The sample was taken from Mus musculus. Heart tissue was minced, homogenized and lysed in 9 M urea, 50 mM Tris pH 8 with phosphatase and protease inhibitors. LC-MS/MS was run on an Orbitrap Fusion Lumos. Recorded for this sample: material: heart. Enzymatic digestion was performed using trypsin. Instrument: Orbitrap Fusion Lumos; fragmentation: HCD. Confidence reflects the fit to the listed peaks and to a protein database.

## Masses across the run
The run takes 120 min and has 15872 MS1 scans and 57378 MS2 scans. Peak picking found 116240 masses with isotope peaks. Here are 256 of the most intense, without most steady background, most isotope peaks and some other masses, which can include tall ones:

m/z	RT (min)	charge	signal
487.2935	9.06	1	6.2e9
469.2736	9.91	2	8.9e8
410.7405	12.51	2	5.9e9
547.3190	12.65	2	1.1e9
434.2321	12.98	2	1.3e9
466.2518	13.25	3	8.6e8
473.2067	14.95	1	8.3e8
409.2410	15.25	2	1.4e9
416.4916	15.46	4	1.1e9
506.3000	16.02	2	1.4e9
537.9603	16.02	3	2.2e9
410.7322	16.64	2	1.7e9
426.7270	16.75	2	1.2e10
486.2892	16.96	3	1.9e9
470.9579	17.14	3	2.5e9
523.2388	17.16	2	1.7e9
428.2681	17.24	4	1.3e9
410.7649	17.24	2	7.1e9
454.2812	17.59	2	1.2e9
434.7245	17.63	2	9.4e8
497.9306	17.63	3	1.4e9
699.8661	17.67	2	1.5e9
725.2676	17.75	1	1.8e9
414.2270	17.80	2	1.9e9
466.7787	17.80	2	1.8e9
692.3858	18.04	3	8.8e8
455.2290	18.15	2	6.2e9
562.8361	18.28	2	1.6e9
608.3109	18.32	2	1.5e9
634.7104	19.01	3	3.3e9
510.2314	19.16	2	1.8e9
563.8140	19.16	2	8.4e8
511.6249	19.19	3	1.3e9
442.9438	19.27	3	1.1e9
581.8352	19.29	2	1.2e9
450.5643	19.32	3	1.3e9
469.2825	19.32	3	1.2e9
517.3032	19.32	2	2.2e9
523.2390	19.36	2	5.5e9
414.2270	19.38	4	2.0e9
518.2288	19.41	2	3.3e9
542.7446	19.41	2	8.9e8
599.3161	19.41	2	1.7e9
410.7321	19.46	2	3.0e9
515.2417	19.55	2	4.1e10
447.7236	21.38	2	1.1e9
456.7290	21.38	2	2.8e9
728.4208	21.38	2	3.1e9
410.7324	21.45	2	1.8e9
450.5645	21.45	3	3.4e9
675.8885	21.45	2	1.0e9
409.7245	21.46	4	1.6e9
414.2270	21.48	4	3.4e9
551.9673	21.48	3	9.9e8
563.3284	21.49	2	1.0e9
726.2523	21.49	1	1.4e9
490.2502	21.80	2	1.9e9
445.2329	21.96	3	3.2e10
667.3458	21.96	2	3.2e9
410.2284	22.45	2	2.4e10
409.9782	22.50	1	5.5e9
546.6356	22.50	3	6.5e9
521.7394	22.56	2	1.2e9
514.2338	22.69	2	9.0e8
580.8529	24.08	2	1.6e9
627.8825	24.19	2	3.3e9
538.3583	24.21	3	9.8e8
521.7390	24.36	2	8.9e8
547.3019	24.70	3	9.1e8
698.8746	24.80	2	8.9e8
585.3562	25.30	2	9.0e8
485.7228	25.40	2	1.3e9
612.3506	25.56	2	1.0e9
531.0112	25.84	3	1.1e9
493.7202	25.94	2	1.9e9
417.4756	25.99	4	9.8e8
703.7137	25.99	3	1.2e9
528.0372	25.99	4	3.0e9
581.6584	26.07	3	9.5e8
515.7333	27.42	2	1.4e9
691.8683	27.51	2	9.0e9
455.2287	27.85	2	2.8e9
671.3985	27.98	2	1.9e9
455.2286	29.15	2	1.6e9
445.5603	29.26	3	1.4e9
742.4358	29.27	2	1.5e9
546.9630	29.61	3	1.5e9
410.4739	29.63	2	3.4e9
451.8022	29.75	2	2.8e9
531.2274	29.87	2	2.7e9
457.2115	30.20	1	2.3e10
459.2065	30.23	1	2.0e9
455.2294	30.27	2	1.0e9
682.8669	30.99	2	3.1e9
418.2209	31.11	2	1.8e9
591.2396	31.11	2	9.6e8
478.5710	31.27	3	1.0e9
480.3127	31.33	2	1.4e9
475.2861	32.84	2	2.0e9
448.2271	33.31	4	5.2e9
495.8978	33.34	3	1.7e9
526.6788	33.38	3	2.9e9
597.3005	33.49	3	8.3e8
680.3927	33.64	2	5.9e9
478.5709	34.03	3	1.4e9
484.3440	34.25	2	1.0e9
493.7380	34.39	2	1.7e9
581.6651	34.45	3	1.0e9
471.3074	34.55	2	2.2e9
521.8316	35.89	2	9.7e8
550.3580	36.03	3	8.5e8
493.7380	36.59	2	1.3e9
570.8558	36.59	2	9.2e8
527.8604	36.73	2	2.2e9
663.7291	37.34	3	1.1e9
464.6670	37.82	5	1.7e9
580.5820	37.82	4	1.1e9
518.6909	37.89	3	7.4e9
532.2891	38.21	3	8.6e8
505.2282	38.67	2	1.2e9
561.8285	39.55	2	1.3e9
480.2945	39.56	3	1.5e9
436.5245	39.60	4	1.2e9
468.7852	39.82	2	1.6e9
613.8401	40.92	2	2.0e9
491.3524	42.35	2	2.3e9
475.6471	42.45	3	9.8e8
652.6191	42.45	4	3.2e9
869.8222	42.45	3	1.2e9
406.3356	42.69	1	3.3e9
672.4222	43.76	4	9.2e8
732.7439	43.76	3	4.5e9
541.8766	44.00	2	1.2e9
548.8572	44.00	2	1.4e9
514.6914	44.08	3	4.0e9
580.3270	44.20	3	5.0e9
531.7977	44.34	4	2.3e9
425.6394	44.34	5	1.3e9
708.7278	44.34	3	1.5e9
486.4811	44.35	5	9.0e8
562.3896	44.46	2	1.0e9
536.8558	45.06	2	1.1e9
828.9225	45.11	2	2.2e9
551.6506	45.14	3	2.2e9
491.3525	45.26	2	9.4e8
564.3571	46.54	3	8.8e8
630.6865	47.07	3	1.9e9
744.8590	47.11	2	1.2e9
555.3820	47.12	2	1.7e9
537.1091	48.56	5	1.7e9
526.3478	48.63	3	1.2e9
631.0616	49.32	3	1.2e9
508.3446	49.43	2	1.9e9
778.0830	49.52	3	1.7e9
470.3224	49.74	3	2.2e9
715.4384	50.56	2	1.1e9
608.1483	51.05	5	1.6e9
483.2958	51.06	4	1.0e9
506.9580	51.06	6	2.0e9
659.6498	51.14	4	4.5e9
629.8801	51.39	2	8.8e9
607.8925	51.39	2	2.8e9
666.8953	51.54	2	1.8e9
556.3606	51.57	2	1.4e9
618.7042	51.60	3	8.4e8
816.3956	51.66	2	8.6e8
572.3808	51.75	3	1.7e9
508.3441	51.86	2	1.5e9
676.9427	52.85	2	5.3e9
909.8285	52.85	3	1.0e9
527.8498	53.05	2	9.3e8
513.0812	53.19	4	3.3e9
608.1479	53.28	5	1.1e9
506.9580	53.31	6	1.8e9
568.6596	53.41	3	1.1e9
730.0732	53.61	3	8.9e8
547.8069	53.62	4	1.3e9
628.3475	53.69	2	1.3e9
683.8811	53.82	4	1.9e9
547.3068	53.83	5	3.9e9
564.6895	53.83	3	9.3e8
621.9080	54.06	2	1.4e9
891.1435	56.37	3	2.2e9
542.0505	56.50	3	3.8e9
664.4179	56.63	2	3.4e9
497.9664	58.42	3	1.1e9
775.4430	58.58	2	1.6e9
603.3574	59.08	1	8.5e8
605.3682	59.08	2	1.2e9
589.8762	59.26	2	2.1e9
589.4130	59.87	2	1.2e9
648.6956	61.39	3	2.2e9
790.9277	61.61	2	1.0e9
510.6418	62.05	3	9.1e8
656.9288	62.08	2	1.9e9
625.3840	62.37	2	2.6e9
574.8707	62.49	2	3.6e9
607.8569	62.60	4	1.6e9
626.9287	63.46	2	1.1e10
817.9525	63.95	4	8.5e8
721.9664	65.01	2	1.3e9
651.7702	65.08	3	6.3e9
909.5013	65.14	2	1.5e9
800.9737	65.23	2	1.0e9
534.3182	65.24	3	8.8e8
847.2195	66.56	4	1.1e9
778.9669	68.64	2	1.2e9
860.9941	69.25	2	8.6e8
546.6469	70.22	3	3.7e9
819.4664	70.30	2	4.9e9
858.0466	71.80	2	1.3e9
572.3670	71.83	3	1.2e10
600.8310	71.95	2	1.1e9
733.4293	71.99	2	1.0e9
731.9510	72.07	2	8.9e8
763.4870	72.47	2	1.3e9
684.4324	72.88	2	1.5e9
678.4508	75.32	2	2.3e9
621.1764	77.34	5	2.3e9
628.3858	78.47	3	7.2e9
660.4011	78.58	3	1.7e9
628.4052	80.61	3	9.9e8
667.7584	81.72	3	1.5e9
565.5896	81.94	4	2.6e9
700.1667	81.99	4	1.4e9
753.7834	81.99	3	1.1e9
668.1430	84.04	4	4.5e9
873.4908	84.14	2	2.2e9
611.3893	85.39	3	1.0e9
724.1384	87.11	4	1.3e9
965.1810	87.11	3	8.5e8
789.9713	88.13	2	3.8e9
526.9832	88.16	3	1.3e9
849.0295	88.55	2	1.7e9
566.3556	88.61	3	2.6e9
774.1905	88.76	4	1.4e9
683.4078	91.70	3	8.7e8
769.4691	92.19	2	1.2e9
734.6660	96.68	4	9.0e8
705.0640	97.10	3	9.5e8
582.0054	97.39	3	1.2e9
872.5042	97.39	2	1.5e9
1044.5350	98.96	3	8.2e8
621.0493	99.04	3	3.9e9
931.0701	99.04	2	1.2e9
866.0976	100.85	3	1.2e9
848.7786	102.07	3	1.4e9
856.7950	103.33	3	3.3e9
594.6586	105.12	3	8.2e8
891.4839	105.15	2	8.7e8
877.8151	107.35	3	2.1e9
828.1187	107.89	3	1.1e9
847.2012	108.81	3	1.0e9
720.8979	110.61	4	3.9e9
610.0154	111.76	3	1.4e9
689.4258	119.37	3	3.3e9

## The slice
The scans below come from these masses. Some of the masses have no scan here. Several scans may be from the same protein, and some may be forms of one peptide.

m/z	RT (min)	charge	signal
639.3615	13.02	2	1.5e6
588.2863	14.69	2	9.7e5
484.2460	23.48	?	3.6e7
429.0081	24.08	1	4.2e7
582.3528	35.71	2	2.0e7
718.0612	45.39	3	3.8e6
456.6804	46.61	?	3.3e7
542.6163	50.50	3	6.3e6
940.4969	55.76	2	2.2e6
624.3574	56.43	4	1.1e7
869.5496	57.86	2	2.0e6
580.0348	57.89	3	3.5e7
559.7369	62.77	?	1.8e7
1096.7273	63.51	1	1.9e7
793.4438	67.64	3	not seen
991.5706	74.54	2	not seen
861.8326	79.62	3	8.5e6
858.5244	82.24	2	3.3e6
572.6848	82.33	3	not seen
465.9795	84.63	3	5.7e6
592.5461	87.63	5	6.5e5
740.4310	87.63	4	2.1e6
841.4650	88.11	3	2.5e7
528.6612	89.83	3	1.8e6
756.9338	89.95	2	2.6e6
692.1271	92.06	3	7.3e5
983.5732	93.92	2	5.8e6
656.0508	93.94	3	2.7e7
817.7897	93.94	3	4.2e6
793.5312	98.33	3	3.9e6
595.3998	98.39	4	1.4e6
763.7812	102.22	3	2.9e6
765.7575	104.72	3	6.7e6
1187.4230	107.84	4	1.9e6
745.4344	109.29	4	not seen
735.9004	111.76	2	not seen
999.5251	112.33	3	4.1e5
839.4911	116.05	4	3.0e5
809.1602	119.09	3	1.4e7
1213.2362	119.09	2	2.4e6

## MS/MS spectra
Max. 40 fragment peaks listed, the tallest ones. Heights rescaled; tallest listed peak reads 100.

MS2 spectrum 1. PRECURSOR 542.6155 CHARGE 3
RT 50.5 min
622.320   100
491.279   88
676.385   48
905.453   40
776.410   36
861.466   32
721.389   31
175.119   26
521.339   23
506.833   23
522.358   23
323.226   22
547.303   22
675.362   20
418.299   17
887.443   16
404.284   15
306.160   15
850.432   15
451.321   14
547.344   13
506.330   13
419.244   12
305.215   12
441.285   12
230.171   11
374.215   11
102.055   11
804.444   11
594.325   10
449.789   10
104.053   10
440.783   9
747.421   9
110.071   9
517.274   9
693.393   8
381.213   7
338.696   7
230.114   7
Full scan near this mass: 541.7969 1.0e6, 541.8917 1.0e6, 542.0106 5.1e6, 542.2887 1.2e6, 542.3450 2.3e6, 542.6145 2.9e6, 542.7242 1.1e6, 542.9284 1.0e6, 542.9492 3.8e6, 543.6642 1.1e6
Fragment annotation: 175.12 [y1]; 306.16 [y2]; 419.24 [y3]; 547.30 [y4]; 675.36 [y5]; 776.41 [y6]; 905.45 [y7]; 491.28 [b2]; 622.32 [b3]; 721.39 [b4]; 850.43 [b5]; 887.44 [y7-H2O]; 594.33 [a3]; 693.39 [a4]; 230.11 [TQ internal]; 102.06 [imm. E]; 104.05 [imm. M]; 305.22 [intact tag]
Call: [+304.2071]-ADMVETQQLMR (0.99)

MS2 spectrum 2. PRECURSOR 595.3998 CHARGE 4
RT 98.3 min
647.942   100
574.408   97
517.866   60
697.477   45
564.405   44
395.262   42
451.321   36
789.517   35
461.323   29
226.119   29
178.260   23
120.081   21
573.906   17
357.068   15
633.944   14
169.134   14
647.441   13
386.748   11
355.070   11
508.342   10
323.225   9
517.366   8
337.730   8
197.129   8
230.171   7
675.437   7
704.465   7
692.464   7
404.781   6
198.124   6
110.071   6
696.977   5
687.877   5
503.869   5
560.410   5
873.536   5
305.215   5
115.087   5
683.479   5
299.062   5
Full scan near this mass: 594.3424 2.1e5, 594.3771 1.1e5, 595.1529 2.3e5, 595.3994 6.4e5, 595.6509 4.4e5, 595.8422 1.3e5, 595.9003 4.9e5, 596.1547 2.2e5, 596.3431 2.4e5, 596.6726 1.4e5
Fragment annotation: 451.32 [y1]; 564.41 [y2]; 692.46 [y3]; 789.52 [y4]; 395.26 [y4 2+]; 404.78 [b2 2+]; 461.32 [b3 2+]; 517.87 [b4 2+]; 574.41 [b5 2+]; 647.94 [b6 2+]; 697.48 [b7 2+]; 675.44 [y3-NH3]; 386.75 [y4-NH3 2+]; 169.13 [VP-CO internal]; 197.13 [VP internal]; 198.12 [PQ-CO internal]; 226.12 [PQ internal]; 120.08 [imm. F]; 305.22 [intact tag]
Call: [+304.2071]-K[+304.2071]AIIIFVPVPQLK[+304.2071] (0.99)

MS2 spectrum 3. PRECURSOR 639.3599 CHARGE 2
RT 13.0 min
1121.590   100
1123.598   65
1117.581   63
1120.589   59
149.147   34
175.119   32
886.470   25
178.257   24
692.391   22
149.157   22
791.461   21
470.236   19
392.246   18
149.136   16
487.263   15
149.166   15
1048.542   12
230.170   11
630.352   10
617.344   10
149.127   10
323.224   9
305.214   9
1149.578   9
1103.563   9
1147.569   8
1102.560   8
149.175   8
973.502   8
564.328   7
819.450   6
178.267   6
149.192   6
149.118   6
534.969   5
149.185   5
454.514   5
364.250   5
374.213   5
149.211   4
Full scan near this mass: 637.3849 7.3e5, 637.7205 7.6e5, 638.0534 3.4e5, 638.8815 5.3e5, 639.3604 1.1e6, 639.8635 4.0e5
Fragment annotation: 175.12 [y1]; 487.26 [y4]; 886.47 [y8]; 392.25 [b1]; 564.33 [b3]; 692.39 [b4]; 791.46 [b5]; 470.24 [y4-NH3]; 364.25 [a1]; 630.35 [parent-H2O 2+]; 305.21 [intact tag]
Call: [+304.2071]-SATQVPSQR (0.75) or other (0.25)

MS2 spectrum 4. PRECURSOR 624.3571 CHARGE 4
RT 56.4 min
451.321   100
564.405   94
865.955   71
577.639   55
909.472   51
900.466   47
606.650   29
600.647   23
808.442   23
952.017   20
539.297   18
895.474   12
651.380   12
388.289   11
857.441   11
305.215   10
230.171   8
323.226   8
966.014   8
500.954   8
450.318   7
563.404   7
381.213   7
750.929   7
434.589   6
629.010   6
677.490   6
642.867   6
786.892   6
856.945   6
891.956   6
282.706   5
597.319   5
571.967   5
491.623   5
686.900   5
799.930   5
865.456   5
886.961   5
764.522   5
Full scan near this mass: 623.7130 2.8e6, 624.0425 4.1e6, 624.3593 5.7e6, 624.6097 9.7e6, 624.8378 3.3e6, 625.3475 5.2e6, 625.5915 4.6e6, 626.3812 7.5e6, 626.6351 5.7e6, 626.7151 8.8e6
Fragment annotation: 451.32 [y1]; 564.41 [y2]; 282.71 [y2 2+]; 677.49 [y3]; 764.52 [y4]; 651.38 [b8 2+]; 434.59 [b8 3+]; 686.90 [b9 2+]; 750.93 [b10 2+]; 500.95 [b10 3+]; 808.44 [b11 2+]; 539.30 [b11 3+]; 865.96 [b12 2+]; 577.64 [b12 3+]; 909.47 [b13 2+]; 606.65 [b13 3+]; 966.01 [b14 2+]; 952.02 [y14-H2O 2+]; 642.87 [b8-NH3 2+]; 799.93 [b11-NH3 2+]; 856.95 [b12-H2O 2+]; 857.44 [b12-NH3 2+]; 900.47 [b13-H2O 2+]; 305.22 [intact tag]
Call: [+304.2071]-RIERELAEAQDDSILK[+304.2071] (0.99)

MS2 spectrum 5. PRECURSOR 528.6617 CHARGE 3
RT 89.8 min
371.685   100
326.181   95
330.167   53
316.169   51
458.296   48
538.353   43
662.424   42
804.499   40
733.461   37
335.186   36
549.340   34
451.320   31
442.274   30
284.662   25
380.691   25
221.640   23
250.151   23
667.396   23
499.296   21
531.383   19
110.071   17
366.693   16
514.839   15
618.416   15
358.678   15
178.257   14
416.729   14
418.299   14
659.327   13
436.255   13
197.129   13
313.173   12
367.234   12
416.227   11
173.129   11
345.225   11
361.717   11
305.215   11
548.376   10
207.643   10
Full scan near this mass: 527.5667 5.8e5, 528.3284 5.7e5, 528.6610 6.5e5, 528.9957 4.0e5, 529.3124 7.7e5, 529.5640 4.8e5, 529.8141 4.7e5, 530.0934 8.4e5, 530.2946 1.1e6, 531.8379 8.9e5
Fragment annotation: 451.32 [y1]; 538.35 [y2]; 667.40 [y3]; 436.26 [b1]; 549.34 [b2]; 662.42 [b3]; 733.46 [b4]; 804.50 [b5]; 330.17 [LES internal]; 305.22 [intact tag]
Call: [+304.2071]-MLIAALESK[+304.2071] (0.99)

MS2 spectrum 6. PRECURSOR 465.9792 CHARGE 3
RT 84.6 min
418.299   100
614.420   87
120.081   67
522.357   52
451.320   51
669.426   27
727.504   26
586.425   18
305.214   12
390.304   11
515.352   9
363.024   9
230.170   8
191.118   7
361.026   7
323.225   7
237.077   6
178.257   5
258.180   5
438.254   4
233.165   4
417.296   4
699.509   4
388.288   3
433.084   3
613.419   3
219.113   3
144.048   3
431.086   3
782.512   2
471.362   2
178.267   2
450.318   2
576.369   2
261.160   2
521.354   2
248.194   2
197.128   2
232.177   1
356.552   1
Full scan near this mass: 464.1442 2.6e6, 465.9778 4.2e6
Fragment annotation: 451.32 [y1]; 522.36 [y2]; 669.43 [y3]; 782.51 [y4]; 418.30 [b1]; 515.35 [b2]; 614.42 [b3]; 727.50 [b4]; 390.30 [a1]; 586.43 [a3]; 699.51 [a4]; 191.12 [FA-CO internal]; 197.13 [PV internal]; 219.11 [FA internal]; 233.17 [IF-CO internal]; 261.16 [IF internal]; 120.08 [imm. F]; 305.21 [intact tag]
Call: [+304.2071]-LPVIFAK[+304.2071] (0.99)

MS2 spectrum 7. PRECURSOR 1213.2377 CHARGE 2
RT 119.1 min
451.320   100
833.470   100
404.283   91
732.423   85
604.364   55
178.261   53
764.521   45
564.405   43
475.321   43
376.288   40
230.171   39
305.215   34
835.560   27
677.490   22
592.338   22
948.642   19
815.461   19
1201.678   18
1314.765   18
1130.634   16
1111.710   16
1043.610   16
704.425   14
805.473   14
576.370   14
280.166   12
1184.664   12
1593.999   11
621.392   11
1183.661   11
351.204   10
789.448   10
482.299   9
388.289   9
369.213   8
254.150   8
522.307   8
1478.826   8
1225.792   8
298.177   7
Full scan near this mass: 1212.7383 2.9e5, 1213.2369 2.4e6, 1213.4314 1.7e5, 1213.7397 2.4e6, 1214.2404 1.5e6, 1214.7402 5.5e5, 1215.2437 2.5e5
Fragment annotation: 451.32 [y1]; 564.41 [y2]; 677.49 [y3]; 764.52 [y4]; 835.56 [y5]; 948.64 [y6]; 1111.71 [y7]; 404.28 [b1]; 475.32 [b2]; 604.36 [b3]; 732.42 [b4]; 833.47 [b5]; 1043.61 [b7]; 1130.63 [b8]; 1201.68 [b9]; 1314.77 [b10]; 815.46 [b5-H2O]; 1183.66 [b9-H2O]; 376.29 [a1]; 576.37 [a3]; 704.43 [a4]; 805.47 [a5]; 280.17 [PLS-H2O internal]; 298.18 [PLS internal]; 369.21 [PLSA internal]; 482.30 [PLSAL internal]; 305.22 [intact tag]; 1184.66 [b9-H2O isotope]
Call: [+304.2071]-VAEQTPLSALYLASLIK[+304.2071] (0.99)

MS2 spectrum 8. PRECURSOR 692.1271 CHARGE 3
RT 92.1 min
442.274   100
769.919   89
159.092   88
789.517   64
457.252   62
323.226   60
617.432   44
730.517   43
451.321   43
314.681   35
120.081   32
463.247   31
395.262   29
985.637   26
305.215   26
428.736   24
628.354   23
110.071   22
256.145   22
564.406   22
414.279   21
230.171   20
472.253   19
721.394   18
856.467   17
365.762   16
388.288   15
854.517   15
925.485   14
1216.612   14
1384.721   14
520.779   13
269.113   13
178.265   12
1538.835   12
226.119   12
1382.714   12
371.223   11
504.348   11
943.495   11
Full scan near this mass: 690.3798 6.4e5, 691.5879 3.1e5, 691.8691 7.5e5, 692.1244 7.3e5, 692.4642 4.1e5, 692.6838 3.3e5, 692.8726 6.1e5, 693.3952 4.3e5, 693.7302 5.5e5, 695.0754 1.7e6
Compared with scan 2, the neutral mass is about 304.21 Da lighter. Recurring here: that scan's y1, y2, y4 and y4 2+. Shifted by that mass, divided by the ion's charge: that scan's b4 2+ to 365.76.
Fragment annotation: 451.32 [y1]; 564.41 [y2]; 789.52 [y4]; 395.26 [y4 2+]; 985.64 [y6]; 504.35 [b2]; 617.43 [b3]; 730.52 [b4]; 365.76 [b4 2+]; 120.08 [imm. F]; 305.22 [intact tag]
Call: K[+304.2071]AIIIFVPVPQLK[+304.2071] (0.90)

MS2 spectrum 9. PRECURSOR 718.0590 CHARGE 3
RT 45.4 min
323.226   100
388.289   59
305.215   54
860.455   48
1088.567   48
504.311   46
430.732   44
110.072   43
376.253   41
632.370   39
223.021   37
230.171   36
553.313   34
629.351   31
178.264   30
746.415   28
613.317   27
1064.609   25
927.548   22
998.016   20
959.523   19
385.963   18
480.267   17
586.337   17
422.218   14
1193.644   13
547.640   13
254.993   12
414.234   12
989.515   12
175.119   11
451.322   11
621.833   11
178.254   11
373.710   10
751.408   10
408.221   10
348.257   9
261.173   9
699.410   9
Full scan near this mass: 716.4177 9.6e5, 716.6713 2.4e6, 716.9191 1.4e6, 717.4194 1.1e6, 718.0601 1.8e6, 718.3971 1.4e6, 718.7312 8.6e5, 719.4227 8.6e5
Fragment annotation: 927.55 [y5]; 1064.61 [y6]; 1193.64 [y7]; 376.25 [b1]; 504.31 [b2]; 632.37 [b3]; 746.42 [b4]; 860.46 [b5]; 959.52 [b6]; 1088.57 [b7]; 613.32 [b8 2+]; 348.26 [a1]; 699.41 [EHK[+304.2071] internal]; 110.07 [imm. H]; 305.22 [intact tag]
Call: [+304.2071]-AQQNNVEHK[+304.2071]VETF (0.99)

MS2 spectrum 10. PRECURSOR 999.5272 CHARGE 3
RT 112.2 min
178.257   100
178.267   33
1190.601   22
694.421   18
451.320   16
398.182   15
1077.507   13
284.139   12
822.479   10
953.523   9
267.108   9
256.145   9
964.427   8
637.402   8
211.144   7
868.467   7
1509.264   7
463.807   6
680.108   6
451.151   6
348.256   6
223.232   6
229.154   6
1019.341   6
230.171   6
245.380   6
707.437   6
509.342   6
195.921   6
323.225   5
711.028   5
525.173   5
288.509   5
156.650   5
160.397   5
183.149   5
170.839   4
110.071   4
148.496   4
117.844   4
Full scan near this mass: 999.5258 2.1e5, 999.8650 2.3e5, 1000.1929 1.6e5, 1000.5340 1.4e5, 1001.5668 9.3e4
Fragment annotation: 451.32 [y1]; 637.40 [y2]; 694.42 [y3]; 822.48 [y4]; 953.52 [y5]; 267.11 [b2]; 964.43 [b9]; 1077.51 [b10]; 1190.60 [b11]; 398.18 [PWN internal]; 110.07 [imm. H]
Call: HEPVGVC[+57.0215]GQIIPWNFPLVMQGWK[+304.2071] (0.90)

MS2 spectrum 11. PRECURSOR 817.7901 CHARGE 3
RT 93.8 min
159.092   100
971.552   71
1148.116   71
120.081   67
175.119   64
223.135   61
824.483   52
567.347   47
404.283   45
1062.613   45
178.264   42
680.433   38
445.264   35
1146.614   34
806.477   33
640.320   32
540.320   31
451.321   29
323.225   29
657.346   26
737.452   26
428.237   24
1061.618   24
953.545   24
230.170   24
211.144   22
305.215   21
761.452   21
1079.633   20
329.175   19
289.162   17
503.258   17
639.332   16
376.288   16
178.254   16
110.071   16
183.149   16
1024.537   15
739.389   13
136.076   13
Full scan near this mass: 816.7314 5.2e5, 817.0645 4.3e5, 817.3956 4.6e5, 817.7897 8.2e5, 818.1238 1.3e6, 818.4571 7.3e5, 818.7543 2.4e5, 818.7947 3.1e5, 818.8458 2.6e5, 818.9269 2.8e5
Fragment annotation: 175.12 [y1]; 445.26 [y3]; 223.14 [y3 2+]; 657.35 [y5]; 329.18 [y5 2+]; 1079.63 [y9]; 540.32 [y9 2+]; 1024.54 [y17 2+]; 404.28 [b1]; 567.35 [b2]; 680.43 [b3]; 737.45 [b4]; 824.48 [b5]; 971.55 [b6]; 428.24 [y3-NH3]; 639.33 [y5-H2O]; 640.32 [y5-NH3]; 739.39 [y6-NH3]; 1061.62 [y9-H2O]; 1062.61 [y9-NH3]; 806.48 [b5-H2O]; 953.55 [b6-H2O]; 376.29 [a1]; 183.15 [PL-CO internal]; 211.14 [PL internal]; 120.08 [imm. F]; 136.08 [imm. Y]; 159.09 [imm. W]; 305.22 [intact tag]
Call: [+304.2071]-VYIGSFWSQPLLVPDNRR (0.99)

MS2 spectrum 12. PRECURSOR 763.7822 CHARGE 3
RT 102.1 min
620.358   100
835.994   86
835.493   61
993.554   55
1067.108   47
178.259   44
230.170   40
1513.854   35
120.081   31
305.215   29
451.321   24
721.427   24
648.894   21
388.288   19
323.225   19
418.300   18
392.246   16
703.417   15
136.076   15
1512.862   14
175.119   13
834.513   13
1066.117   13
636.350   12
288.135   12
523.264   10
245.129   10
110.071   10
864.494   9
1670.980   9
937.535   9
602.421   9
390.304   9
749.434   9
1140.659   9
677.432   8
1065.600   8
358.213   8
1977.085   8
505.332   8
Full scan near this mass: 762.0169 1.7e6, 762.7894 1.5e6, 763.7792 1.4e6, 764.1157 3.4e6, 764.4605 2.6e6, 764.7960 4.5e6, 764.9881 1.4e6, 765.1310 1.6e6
Fragment annotation: 175.12 [y1]; 523.26 [y4]; 636.35 [y5]; 749.43 [y6]; 993.55 [y8]; 835.49 [y11 2+]; 392.25 [b1]; 505.33 [b2]; 620.36 [b3]; 648.89 [b6 2+]; 358.21 [PFI internal]; 677.43 [PFK[+304.2071] internal]; 120.08 [imm. F]; 305.22 [intact tag]; 835.99 [y11 2+ isotope]
Call: [+304.2071]-SLDPFK[+304.2071]PFIIFSNR (0.99)

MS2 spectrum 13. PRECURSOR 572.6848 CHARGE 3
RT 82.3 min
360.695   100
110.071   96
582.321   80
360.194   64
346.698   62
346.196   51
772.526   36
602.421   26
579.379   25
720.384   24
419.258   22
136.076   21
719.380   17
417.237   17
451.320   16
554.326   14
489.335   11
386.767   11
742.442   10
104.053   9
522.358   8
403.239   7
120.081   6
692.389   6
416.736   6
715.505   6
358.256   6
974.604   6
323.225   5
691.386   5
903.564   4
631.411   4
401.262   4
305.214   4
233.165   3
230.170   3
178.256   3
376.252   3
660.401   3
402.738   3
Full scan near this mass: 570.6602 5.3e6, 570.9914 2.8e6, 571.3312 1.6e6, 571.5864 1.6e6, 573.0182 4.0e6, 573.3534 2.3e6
Fragment annotation: 451.32 [y1]; 522.36 [y2]; 579.38 [y3]; 742.44 [y4]; 376.25 [b1]; 489.34 [b2]; 602.42 [b3]; 715.51 [b4]; 772.53 [b5]; 903.56 [b6]; 974.60 [b7]; 104.05 [imm. M]; 136.08 [imm. Y]; 305.21 [intact tag]
Call: [+304.2071]-ALIIGMAYGAK[+304.2071] (0.99)

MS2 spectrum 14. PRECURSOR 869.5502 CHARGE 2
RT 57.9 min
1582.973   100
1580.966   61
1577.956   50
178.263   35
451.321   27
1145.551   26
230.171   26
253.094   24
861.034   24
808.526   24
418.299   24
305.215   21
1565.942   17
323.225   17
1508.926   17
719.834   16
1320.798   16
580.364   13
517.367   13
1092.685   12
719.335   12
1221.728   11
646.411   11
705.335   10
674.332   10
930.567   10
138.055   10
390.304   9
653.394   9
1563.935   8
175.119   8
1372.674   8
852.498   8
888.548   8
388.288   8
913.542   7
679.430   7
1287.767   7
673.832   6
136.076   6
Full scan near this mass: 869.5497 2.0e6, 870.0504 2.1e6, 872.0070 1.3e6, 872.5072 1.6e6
Fragment annotation: 451.32 [y1]; 808.53 [y4]; 1092.69 [y7]; 1221.73 [y8]; 1320.80 [y9]; 418.30 [b1]; 517.37 [b2]; 646.41 [b3]; 930.57 [b6]; 1287.77 [b9]; 913.54 [b6-NH3]; 390.30 [a1]; 861.03 [parent-NH3 2+]; 305.22 [intact tag]
Call: [+304.2071]-LVEAGRPFIK[+304.2071] (0.99)

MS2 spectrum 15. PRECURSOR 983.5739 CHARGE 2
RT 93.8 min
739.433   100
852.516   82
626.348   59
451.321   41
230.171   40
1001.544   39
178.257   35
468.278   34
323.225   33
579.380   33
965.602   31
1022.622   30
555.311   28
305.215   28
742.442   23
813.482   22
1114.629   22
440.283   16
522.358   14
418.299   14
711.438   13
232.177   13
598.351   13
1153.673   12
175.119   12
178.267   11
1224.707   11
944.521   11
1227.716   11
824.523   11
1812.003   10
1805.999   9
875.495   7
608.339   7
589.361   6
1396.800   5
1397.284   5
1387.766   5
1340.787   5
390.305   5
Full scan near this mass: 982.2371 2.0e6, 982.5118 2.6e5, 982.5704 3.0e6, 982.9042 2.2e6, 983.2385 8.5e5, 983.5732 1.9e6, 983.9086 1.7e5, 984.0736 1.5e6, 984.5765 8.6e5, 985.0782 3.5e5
Against scan 13, this peptide measures about 250.10 Da heavier. The peaks in common include scan 13's y1, y2, y3 and y4. Shifted by that mass: scan 13's b1 to 626.35 (b3 here), b2 to 739.43 (b4 here), b3 to 852.52 (b5 here), b4 to 965.60 (b6 here), b5 to 1022.62 (b7 here).
Fragment annotation: 451.32 [y1]; 522.36 [y2]; 579.38 [y3]; 742.44 [y4]; 813.48 [y5]; 944.52 [y6]; 1001.54 [y7]; 1114.63 [y8]; 1227.72 [y9]; 1340.79 [y10]; 468.28 [b1]; 555.31 [b2]; 626.35 [b3]; 739.43 [b4]; 852.52 [b5]; 965.60 [b6]; 1022.62 [b7]; 1153.67 [b8]; 1224.71 [b9]; 1387.77 [b10]; 608.34 [b3-H2O]; 440.28 [a1]; 598.35 [a3]; 711.44 [a4]; 824.52 [a5]; 305.22 [intact tag]
Call: [+304.2071]-YSALIIGMAYGAK[+304.2071] (0.99)

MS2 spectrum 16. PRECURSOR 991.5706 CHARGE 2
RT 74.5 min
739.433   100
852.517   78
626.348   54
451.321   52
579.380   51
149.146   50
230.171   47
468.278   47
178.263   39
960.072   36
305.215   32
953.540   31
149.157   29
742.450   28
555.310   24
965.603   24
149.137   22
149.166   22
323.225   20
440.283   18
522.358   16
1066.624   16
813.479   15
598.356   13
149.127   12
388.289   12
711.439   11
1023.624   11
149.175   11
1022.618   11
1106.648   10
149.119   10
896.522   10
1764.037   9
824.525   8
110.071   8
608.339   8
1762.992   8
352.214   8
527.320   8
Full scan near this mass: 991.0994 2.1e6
Compared with scan 15, this peptide measures about 15.99 Da heavier. Shared peaks include that scan's b5, b6, b7, y1, y2, y3, y4 and y5.
Fragment annotation: 451.32 [y1]; 522.36 [y2]; 579.38 [y3]; 742.45 [y4]; 813.48 [y5]; 468.28 [b1]; 555.31 [b2]; 626.35 [b3]; 739.43 [b4]; 852.52 [b5]; 965.60 [b6]; 1022.62 [b7]; 896.52 [y6-CH4SO]; 953.54 [y7-CH4SO]; 1066.62 [y8-CH4SO]; 608.34 [b3-H2O]; 440.28 [a1]; 527.32 [a2]; 598.36 [a3]; 711.44 [a4]; 824.53 [a5]; 305.22 [intact tag]; 1023.62 [b7 isotope]
Call: [+304.2071]-YSALIIGM[+15.9949]AYGAK[+304.2071] (0.99)

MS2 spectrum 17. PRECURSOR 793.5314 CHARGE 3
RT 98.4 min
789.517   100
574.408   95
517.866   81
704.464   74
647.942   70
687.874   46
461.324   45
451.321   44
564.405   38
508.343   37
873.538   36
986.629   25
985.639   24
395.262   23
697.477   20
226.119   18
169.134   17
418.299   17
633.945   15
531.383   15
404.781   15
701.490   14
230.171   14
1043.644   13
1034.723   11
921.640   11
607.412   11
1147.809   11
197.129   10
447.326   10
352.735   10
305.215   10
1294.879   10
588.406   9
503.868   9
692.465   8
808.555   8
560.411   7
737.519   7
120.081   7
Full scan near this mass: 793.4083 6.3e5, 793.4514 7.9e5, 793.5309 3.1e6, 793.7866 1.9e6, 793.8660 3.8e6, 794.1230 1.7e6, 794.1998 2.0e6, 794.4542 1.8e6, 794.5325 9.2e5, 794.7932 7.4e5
The same neutral mass as scan 2, at another charge and at about the same time. The peaks in common include scan 2's b5 2+, b6 2+, b7 2+, y1, y2, y3, y4 and y4 2+.
Fragment annotation: 451.32 [y1]; 564.41 [y2]; 692.47 [y3]; 789.52 [y4]; 395.26 [y4 2+]; 985.64 [y6]; 737.52 [b1]; 808.56 [b2]; 404.78 [b2 2+]; 921.64 [b3]; 461.32 [b3 2+]; 1034.72 [b4]; 517.87 [b4 2+]; 1147.81 [b5]; 574.41 [b5 2+]; 1294.88 [b6]; 647.94 [b6 2+]; 697.48 [b7 2+]; 169.13 [VP-CO internal]; 197.13 [VP internal]; 226.12 [PQ internal]; 120.08 [imm. F]; 305.22 [intact tag]
Call: [+304.2071]-K[+304.2071]AIIIFVPVPQLK[+304.2071] (0.99)

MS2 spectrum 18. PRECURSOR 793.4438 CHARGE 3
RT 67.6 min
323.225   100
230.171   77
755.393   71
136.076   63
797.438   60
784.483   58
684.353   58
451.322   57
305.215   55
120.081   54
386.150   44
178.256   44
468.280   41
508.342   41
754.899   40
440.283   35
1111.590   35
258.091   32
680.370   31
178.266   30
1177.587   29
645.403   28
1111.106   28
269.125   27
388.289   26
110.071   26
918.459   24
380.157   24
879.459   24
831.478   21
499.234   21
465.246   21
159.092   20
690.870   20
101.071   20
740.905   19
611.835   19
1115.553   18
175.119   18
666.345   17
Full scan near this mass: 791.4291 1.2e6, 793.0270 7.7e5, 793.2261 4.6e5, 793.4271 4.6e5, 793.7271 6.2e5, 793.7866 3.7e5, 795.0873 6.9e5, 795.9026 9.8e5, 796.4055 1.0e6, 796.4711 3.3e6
Fragment annotation: 451.32 [y1]; 508.34 [y2]; 645.40 [y3]; 831.48 [y4]; 468.28 [b1]; 1115.55 [b7]; 440.28 [a1]; 110.07 [imm. H]; 120.08 [imm. F]; 136.08 [imm. Y]; 159.09 [imm. W]; 305.22 [intact tag]
Call: [+304.2071]-YFAGWADK[+304.2071]WHGK[+304.2071] (0.99)

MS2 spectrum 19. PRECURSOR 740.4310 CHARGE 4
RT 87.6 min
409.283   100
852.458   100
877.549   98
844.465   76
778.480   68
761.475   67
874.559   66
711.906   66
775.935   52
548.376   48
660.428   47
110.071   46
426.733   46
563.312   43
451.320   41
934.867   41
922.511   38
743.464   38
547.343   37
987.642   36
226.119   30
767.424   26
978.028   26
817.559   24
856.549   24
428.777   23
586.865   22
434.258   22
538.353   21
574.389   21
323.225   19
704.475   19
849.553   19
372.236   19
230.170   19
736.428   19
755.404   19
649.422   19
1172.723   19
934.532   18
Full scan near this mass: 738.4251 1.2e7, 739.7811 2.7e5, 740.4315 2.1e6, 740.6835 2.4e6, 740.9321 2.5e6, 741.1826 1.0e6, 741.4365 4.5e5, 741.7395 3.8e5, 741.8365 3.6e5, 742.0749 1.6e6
Fragment annotation: 704.48 [y3]; 817.56 [y4]; 409.28 [y4 2+]; 711.91 [y10 2+]; 775.94 [y11 2+]; 844.47 [y12 2+]; 563.31 [y12 3+]; 922.51 [y14 2+]; 434.26 [b1]; 547.34 [b2]; 660.43 [b3]; 761.48 [b4]; 874.56 [b5]; 987.64 [b6]; 1172.72 [b8]; 767.42 [y11-NH3 2+]; 978.03 [y15-NH3 2+]; 743.46 [b4-H2O]; 856.55 [b5-H2O]; 110.07 [imm. H]
Call: [+304.2071]-EILTLLQGVHQGTGFQDIPK[+304.2071]R (0.99)

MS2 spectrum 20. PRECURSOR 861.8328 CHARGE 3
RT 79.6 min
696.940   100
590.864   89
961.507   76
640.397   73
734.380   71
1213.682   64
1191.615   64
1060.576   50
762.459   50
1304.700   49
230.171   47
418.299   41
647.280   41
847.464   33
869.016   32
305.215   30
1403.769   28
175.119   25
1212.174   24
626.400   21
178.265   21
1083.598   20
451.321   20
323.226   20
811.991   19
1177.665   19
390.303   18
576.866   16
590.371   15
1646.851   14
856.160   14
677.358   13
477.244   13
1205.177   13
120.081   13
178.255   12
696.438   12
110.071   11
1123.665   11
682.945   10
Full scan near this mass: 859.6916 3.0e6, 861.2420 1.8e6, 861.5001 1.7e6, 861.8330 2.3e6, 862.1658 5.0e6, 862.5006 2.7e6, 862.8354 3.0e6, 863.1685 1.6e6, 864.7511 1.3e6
Fragment annotation: 175.12 [y1]; 477.24 [y5]; 677.36 [y7]; 734.38 [y8]; 847.46 [y9]; 961.51 [y10]; 1060.58 [y11]; 1191.62 [y12]; 1304.70 [y13]; 1403.77 [y14]; 1646.85 [y16]; 1083.60 [y18 2+]; 418.30 [b1]; 590.86 [b5 2+]; 640.40 [b6 2+]; 696.94 [b7 2+]; 762.46 [b8 2+]; 811.99 [b9 2+]; 869.02 [b10 2+]; 390.30 [a1]; 856.16 [parent-NH3 3+]; 305.22 [intact tag]
Call: [+304.2071]-LSK[+304.2071]NEVLMVNIGSLSTGGR (0.99)

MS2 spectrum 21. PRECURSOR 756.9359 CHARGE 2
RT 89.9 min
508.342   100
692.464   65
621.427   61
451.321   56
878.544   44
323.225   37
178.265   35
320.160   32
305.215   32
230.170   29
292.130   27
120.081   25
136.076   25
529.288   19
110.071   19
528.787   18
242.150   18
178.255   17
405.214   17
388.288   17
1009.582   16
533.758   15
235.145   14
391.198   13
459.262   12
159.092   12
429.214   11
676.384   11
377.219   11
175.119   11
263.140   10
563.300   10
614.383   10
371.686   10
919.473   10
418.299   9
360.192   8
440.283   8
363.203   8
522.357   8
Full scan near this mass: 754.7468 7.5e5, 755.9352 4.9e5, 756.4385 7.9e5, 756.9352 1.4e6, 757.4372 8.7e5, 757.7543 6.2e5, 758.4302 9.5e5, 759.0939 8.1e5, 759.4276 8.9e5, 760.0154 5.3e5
Fragment annotation: 451.32 [y1]; 508.34 [y2]; 621.43 [y3]; 692.46 [y4]; 878.54 [y5]; 1009.58 [y6]; 263.14 [b2]; 320.16 [b3]; 391.20 [b4]; 235.15 [a2]; 363.20 [a4]; 242.15 [GAL internal]; 292.13 [YGA internal]; 405.21 [YGAL internal]; 136.08 [imm. Y]; 159.09 [imm. W]; 305.22 [intact tag]
Call: VYGALMWALGK[+304.2071] (0.99)

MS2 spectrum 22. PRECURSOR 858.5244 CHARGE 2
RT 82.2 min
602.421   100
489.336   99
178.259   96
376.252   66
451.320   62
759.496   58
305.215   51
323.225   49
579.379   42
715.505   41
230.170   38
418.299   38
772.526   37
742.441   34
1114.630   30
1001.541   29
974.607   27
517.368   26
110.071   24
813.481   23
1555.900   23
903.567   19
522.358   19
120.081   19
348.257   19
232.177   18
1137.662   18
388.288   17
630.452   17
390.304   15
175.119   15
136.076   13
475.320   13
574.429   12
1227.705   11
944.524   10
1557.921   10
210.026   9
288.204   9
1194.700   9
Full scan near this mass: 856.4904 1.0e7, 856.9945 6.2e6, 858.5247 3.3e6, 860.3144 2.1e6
The same neutral mass as scan 13, in a different charge state and at about the same time. Recurring here: scan 13's b4, b5, b6, b7, y1, y2, y3 and y4.
Fragment annotation: 451.32 [y1]; 522.36 [y2]; 579.38 [y3]; 742.44 [y4]; 813.48 [y5]; 944.52 [y6]; 1001.54 [y7]; 1114.63 [y8]; 1227.71 [y9]; 376.25 [b1]; 489.34 [b2]; 602.42 [b3]; 715.51 [b4]; 772.53 [b5]; 903.57 [b6]; 974.61 [b7]; 1137.66 [b8]; 1194.70 [b9]; 348.26 [a1]; 574.43 [a3]; 136.08 [imm. Y]; 305.22 [intact tag]
Call: [+304.2071]-ALIIGMAYGAK[+304.2071] (0.99)

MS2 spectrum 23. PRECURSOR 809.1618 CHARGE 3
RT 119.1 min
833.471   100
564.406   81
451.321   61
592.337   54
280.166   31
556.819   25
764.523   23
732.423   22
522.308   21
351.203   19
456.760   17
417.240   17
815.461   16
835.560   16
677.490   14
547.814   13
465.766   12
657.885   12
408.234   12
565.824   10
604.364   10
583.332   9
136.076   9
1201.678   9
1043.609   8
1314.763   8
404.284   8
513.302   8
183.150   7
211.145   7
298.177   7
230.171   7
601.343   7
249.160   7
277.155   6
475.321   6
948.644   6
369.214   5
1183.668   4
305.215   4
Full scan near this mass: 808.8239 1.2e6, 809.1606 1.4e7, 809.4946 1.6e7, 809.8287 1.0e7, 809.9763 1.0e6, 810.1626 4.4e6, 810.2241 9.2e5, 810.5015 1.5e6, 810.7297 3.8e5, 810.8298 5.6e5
Same neutral mass as scan 7, at another charge and at about the same time. Recurring here: scan 7's b9, b10, y1, y2, y3, y4, y5 and y6.
Fragment annotation: 451.32 [y1]; 564.41 [y2]; 677.49 [y3]; 764.52 [y4]; 835.56 [y5]; 948.64 [y6]; 404.28 [b1]; 475.32 [b2]; 604.36 [b3]; 732.42 [b4]; 833.47 [b5]; 1043.61 [b7]; 1201.68 [b9]; 1314.76 [b10]; 815.46 [b5-H2O]; 1183.67 [b9-H2O]; 183.15 [PL-CO internal]; 211.15 [PL internal]; 249.16 [LY-CO internal]; 277.16 [LY internal]; 280.17 [PLS-H2O internal]; 298.18 [PLS internal]; 369.21 [PLSA internal]; 136.08 [imm. Y]; 305.22 [intact tag]
Call: [+304.2071]-VAEQTPLSALYLASLIK[+304.2071] (0.99)

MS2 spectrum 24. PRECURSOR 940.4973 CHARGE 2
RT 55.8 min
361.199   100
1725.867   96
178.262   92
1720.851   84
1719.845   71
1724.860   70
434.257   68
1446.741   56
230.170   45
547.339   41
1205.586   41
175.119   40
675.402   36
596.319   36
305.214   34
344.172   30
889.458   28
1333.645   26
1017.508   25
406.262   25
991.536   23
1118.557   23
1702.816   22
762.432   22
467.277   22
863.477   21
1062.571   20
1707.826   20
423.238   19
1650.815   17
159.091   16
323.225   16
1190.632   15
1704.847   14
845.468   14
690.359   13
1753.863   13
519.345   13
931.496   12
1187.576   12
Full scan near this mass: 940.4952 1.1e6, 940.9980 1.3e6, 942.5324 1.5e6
Fragment annotation: 175.12 [y1]; 361.20 [y2]; 690.36 [y5]; 889.46 [y7]; 1017.51 [y8]; 1118.56 [y9]; 1205.59 [y10]; 1333.65 [y11]; 1446.74 [y12]; 434.26 [b1]; 547.34 [b2]; 675.40 [b3]; 762.43 [b4]; 863.48 [b5]; 991.54 [b6]; 1062.57 [b7]; 1190.63 [b8]; 344.17 [y2-NH3]; 1187.58 [y10-H2O]; 845.47 [b5-H2O]; 406.26 [a1]; 519.35 [a2]; 931.50 [parent-H2O 2+]; 159.09 [imm. W]; 305.21 [intact tag]
Call: [+304.2071]-ELQSTQAQLSEWR (0.99)

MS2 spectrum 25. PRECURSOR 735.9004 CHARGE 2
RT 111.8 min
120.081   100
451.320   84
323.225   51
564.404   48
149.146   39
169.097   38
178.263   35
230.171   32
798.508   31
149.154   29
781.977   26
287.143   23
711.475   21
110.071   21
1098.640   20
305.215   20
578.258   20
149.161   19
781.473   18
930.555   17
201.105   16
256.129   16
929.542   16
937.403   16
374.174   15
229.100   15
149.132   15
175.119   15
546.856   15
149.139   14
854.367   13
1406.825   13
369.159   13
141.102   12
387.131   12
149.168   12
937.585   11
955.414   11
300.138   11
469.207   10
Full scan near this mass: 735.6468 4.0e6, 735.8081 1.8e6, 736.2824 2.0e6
Fragment annotation: 451.32 [y1]; 564.40 [y2]; 711.48 [y3]; 798.51 [y4]; 929.54 [y5]; 287.14 [b2]; 374.17 [b3]; 781.47 [y4-NH3]; 256.13 [SPA internal]; 300.14 [PAM internal]; 120.08 [imm. F]; 305.22 [intact tag]
Call: [+42.0106]-MLSPAMSFLK[+304.2071] (0.90)

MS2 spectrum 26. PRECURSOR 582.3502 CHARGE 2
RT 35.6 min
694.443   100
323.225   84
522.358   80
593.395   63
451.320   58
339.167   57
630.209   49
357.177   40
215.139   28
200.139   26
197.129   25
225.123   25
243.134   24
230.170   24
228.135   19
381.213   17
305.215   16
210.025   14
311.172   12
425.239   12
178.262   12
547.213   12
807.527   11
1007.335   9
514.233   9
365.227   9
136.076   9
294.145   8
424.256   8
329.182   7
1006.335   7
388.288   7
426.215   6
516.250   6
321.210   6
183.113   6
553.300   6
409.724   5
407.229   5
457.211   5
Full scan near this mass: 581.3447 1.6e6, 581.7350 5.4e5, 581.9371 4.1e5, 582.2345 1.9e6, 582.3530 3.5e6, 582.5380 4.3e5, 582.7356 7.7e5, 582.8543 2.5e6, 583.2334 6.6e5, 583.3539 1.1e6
Fragment annotation: 451.32 [y1]; 522.36 [y2]; 593.40 [y3]; 694.44 [y4]; 807.53 [y5]; 243.13 [b2]; 357.18 [b3]; 225.12 [b2-H2O]; 339.17 [b3-H2O]; 553.30 [b5-H2O]; 215.14 [a2]; 329.18 [a3]; 200.14 [LN-CO internal]; 228.14 [LN internal]; 305.22 [intact tag]
Call: ELNITAAK[+304.2071] (0.99)

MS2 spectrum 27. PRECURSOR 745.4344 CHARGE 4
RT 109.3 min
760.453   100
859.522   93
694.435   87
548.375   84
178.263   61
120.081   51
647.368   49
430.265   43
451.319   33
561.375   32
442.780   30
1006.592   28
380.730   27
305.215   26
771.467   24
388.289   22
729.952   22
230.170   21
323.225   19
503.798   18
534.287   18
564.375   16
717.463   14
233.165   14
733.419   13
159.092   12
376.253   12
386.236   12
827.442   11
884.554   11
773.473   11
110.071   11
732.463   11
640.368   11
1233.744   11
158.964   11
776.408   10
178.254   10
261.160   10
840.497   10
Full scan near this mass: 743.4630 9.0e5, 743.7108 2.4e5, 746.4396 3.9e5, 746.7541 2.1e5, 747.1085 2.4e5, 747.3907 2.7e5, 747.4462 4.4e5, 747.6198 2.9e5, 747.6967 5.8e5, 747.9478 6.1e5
Fragment annotation: 451.32 [y1]; 548.38 [y2]; 564.38 [y4 2+]; 694.44 [y6 2+]; 729.95 [y7 2+]; 773.47 [y8 2+]; 534.29 [b2]; 647.37 [b3]; 760.45 [b4]; 859.52 [b5]; 1006.59 [b6]; 732.46 [a4]; 233.17 [FL-CO internal]; 261.16 [FL internal]; 840.50 [PYFK[+304.2071] internal]; 120.08 [imm. F]; 305.22 [intact tag]
Call: [+304.2071]-NDLIVFLADQSAPYFK[+304.2071]PK[+304.2071] (0.99)

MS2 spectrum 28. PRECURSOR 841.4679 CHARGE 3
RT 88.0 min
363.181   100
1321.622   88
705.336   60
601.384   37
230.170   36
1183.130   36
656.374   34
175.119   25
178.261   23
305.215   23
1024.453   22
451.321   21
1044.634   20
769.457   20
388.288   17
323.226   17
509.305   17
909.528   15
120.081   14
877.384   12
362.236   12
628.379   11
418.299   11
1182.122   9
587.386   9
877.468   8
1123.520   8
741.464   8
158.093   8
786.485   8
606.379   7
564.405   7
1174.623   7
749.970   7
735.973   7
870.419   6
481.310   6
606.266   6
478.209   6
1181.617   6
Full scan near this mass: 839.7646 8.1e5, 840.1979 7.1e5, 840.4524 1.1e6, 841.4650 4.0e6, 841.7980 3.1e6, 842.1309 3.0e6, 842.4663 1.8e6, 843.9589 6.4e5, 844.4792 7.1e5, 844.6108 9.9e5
Fragment annotation: 175.12 [y1]; 363.18 [y3]; 478.21 [y4]; 606.27 [y5]; 705.34 [y6]; 877.38 [y8]; 1024.45 [y9]; 1123.52 [y10]; 1321.62 [y12]; 877.47 [y13 2+]; 362.24 [b1]; 509.31 [b2]; 656.37 [b3]; 769.46 [b4]; 601.38 [b5 2+]; 749.97 [b8 2+]; 909.53 [b11 2+]; 158.09 [y1-NH3]; 481.31 [a2]; 628.38 [a3]; 741.46 [a4]; 120.08 [imm. F]; 305.22 [intact tag]
Call: [+304.2071]-GFFIK[+304.2071]PTVFGDVQDGMR (0.99)

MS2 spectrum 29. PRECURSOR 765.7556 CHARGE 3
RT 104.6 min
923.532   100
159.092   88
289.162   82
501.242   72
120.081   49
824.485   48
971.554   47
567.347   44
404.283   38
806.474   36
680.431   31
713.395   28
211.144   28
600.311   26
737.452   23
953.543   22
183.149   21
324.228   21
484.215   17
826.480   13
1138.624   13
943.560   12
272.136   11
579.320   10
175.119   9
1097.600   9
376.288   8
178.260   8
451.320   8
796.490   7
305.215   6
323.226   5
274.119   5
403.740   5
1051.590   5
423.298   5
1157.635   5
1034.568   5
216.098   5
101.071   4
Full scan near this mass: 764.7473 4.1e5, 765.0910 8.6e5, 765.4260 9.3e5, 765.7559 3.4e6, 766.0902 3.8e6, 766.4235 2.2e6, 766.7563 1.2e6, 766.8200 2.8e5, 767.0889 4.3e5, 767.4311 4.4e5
Against scan 11, this peptide measures about 156.10 Da lighter. Shared peaks include that scan's b1, b2, b3, b4, b5, b6 and y1. Moved by the same mass: that scan's y3 to 289.16 (y2 here), y5 to 501.24 (y4 here), y9 to 923.53 (y8 here).
Fragment annotation: 175.12 [y1]; 289.16 [y2]; 501.24 [y4]; 600.31 [y5]; 713.40 [y6]; 826.48 [y7]; 923.53 [y8]; 1051.59 [y9]; 1138.62 [y10]; 404.28 [b1]; 567.35 [b2]; 680.43 [b3]; 737.45 [b4]; 824.49 [b5]; 971.55 [b6]; 1157.64 [b7]; 272.14 [y2-NH3]; 484.22 [y4-NH3]; 1034.57 [y9-NH3]; 806.47 [b5-H2O]; 953.54 [b6-H2O]; 376.29 [a1]; 796.49 [a5]; 943.56 [a6]; 183.15 [PL-CO internal]; 211.14 [PL internal]; 216.10 [SQ internal]; 274.12 [WS internal]; 324.23 [PLL internal]; 423.30 [PLLV internal]; 101.07 [imm. Q]; 120.08 [imm. F]; 159.09 [imm. W]; 305.22 [intact tag]
Call: [+304.2071]-VYIGSFWSQPLLVPDNR (0.99)

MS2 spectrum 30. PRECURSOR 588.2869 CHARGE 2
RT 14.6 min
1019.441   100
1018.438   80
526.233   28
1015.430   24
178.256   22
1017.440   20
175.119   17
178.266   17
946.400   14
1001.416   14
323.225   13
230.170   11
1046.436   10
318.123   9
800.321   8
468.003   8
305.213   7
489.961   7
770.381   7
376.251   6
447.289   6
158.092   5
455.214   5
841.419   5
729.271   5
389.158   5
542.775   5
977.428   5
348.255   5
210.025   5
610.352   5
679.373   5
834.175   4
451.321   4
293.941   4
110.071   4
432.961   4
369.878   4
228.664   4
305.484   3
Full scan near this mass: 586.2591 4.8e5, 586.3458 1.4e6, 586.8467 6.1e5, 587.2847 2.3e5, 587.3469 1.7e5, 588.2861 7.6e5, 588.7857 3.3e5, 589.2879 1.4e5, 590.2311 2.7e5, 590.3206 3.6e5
Fragment annotation: 175.12 [y1]; 800.32 [y6]; 376.25 [b1]; 447.29 [b2]; 610.35 [b3]; 770.38 [b4]; 841.42 [b5]; 158.09 [y1-NH3]; 318.12 [y2-NH3]; 389.16 [y3-NH3]; 348.26 [a1]; 305.21 [intact tag]
Call: [+304.2071]-AAYC[+57.0215]AC[+57.0215]R (0.99)

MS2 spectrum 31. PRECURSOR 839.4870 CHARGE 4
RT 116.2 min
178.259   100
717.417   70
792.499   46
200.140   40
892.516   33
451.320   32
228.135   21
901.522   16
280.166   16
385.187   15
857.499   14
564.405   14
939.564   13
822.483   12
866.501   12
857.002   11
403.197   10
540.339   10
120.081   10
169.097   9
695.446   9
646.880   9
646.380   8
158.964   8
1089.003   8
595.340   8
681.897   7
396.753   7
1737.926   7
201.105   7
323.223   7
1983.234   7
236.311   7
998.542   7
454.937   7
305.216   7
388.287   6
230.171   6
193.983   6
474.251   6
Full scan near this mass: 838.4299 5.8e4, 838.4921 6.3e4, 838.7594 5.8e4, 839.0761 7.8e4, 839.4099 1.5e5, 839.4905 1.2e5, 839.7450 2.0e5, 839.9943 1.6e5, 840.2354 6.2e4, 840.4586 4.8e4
Fragment annotation: 451.32 [y1]; 564.41 [y2]; 695.45 [y3]; 792.50 [y4]; 396.75 [y4 2+]; 939.56 [y5]; 540.34 [b5 2+]; 646.38 [b7 2+]; 681.90 [b8 2+]; 717.42 [b9 2+]; 822.48 [b11 2+]; 901.52 [b13 2+]; 857.00 [b12-H2O 2+]; 892.52 [b13-H2O 2+]; 169.10 [AP internal]; 403.20 [PAFS internal]; 120.08 [imm. F]; 305.22 [intact tag]; 646.88 [b7 2+ isotope]; 857.50 [b12-H2O 2+ isotope]
Call: [+304.2071]-VGK[+304.2071]GEPDAAPLSAPAFSLVFPMLK[+304.2071] (0.90)

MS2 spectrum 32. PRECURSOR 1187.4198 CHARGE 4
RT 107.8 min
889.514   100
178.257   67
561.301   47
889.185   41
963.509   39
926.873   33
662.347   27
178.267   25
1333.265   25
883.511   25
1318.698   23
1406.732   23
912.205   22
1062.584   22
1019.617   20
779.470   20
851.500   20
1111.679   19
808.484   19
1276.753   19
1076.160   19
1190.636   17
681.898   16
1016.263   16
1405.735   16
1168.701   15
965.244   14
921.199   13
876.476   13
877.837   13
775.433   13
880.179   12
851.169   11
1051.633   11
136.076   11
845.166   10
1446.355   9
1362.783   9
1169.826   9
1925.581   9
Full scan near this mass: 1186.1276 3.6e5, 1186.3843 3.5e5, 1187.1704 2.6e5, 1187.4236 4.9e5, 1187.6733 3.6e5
Fragment annotation: 561.30 [y5]; 662.35 [y6]; 775.43 [y7]; 876.48 [y8]; 963.51 [y9]; 1062.58 [y10]; 1190.64 [y11]; 1318.70 [y13]; 1405.74 [y14]; 1051.63 [b4]; 1362.78 [b7]; 681.90 [b7 2+]; 808.48 [b9 2+]; 1019.62 [b13 2+]; 1076.16 [b14 2+]; 1111.68 [b15 2+]; 1168.70 [b16 2+]; 779.47 [b16 3+]; 851.17 [b18 3+]; 1333.27 [b19 2+]; 889.19 [b19 3+]; 926.87 [b20 3+]; 1446.36 [b21 2+]; 136.08 [imm. Y]; 851.50 [b18 3+ isotope]; 889.51 [b19 3+ isotope]; 1406.73 [y14 isotope]
Call: [+304.2071]-AK[+304.2071]NEPVDRPPVLLIANSQNILATYLSGAQVSTITPTSTR at M+2 (0.98)

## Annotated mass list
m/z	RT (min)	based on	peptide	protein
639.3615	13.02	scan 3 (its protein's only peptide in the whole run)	[+304.2071]-SATQVPSQR (uncertain)	Fhod3, if the peptide is right (rests on one peptide)
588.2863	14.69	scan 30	[+304.2071]-AAYC[+57.0215]AC[+57.0215]R	Lrp1
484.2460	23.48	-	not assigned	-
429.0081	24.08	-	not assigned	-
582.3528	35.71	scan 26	ELNITAAK[+304.2071]	Rps7
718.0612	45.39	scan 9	[+304.2071]-AQQNNVEHK[+304.2071]VETF	Rps7
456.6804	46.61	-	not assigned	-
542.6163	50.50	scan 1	[+304.2071]-ADMVETQQLMR	Ehd2
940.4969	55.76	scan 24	[+304.2071]-ELQSTQAQLSEWR	Myh14
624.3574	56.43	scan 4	[+304.2071]-RIERELAEAQDDSILK[+304.2071]	Atp5me
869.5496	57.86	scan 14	[+304.2071]-LVEAGRPFIK[+304.2071]	Acadsb
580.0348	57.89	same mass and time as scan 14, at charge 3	[+304.2071]-LVEAGRPFIK[+304.2071]	Acadsb
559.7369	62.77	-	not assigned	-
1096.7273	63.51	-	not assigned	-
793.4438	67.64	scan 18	[+304.2071]-YFAGWADK[+304.2071]WHGK[+304.2071]	Aldh1b1
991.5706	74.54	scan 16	[+304.2071]-YSALIIGM[+15.9949]AYGAK[+304.2071]	Atp5me
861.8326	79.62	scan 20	[+304.2071]-LSK[+304.2071]NEVLMVNIGSLSTGGR	Eif2s3x (or a close relative)
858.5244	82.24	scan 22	[+304.2071]-ALIIGMAYGAK[+304.2071]	Atp5me
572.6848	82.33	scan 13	[+304.2071]-ALIIGMAYGAK[+304.2071]	Atp5me
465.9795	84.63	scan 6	[+304.2071]-LPVIFAK[+304.2071]	Ehd2
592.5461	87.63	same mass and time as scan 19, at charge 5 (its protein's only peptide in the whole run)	[+304.2071]-EILTLLQGVHQGTGFQDIPK[+304.2071]R	Tsn (rests on one peptide)
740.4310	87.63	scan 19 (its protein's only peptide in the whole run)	[+304.2071]-EILTLLQGVHQGTGFQDIPK[+304.2071]R	Tsn (rests on one peptide)
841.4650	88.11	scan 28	[+304.2071]-GFFIK[+304.2071]PTVFGDVQDGMR	Aldh1b1
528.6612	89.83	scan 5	[+304.2071]-MLIAALESK[+304.2071]	Myh14
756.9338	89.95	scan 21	VYGALMWALGK[+304.2071]	Ehd2
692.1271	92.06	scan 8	K[+304.2071]AIIIFVPVPQLK[+304.2071]	Rps7
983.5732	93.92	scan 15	[+304.2071]-YSALIIGMAYGAK[+304.2071]	Atp5me
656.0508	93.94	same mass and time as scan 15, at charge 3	[+304.2071]-YSALIIGMAYGAK[+304.2071]	Atp5me
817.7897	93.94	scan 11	[+304.2071]-VYIGSFWSQPLLVPDNRR	Ehd2
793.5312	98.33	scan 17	[+304.2071]-K[+304.2071]AIIIFVPVPQLK[+304.2071]	Rps7
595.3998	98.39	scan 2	[+304.2071]-K[+304.2071]AIIIFVPVPQLK[+304.2071]	Rps7
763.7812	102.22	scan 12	[+304.2071]-SLDPFK[+304.2071]PFIIFSNR	Lrp1
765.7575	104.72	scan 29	[+304.2071]-VYIGSFWSQPLLVPDNR	Ehd2
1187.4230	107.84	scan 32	[+304.2071]-AK[+304.2071]NEPVDRPPVLLIANSQNILATYLSGAQVSTITPTSTR at M+2	Lrp1
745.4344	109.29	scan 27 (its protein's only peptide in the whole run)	[+304.2071]-NDLIVFLADQSAPYFK[+304.2071]PK[+304.2071]	Itfg1 (rests on one peptide)
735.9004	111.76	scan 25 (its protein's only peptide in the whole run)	[+42.0106]-MLSPAMSFLK[+304.2071]	Icln (rests on one peptide)
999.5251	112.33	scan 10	HEPVGVC[+57.0215]GQIIPWNFPLVMQGWK[+304.2071]	Aldh1b1
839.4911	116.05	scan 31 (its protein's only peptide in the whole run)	[+304.2071]-VGK[+304.2071]GEPDAAPLSAPAFSLVFPMLK[+304.2071]	Gcn1 (rests on one peptide)
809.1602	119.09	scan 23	[+304.2071]-VAEQTPLSALYLASLIK[+304.2071]	Aldh1b1
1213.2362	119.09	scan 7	[+304.2071]-VAEQTPLSALYLASLIK[+304.2071]	Aldh1b1

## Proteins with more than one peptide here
- Scans 1, 6, 11, 21 and 29: 5 peptides of EH domain-containing protein 2 (Ehd2, Q8BH64). These scans cover residues 221-242, 252-269 and 335-341 of its 543 residues.
- Scans 2, 8, 9, 17 and 26: 3 peptides of Small ribosomal subunit protein eS7 (Rps7, P62082). These scans cover residues 42-49, 58-70 and 161-173 of its 194 residues.
- Scans 4, 13, 15, 16 and 22: 3 peptides of ATP synthase F(0) complex subunit e, mitochondrial (Atp5me, Q06185). These scans cover residues 16-28 and 56-71 of its 71 residues.
- Scans 5 and 24: 2 peptides of Myosin-14 (Myh14, Q6URW6). These scans cover residues 1386-1398 and 1835-1843 of its 2000 residues.
- Scans 7, 10, 18, 23 and 28: 4 peptides of Aldehyde dehydrogenase X, mitochondrial (Aldh1b1, Q9CZS1). These scans cover residues 150-161, 175-197, 212-228 and 397-413 of its 519 residues.
- Scans 12, 30 and 32: 3 peptides of Prolow-density lipoprotein receptor-related protein 1 (Lrp1, Q91ZX7). These scans cover residues 191-229, 1264-1277 and 3805-3811 of its 4545 residues.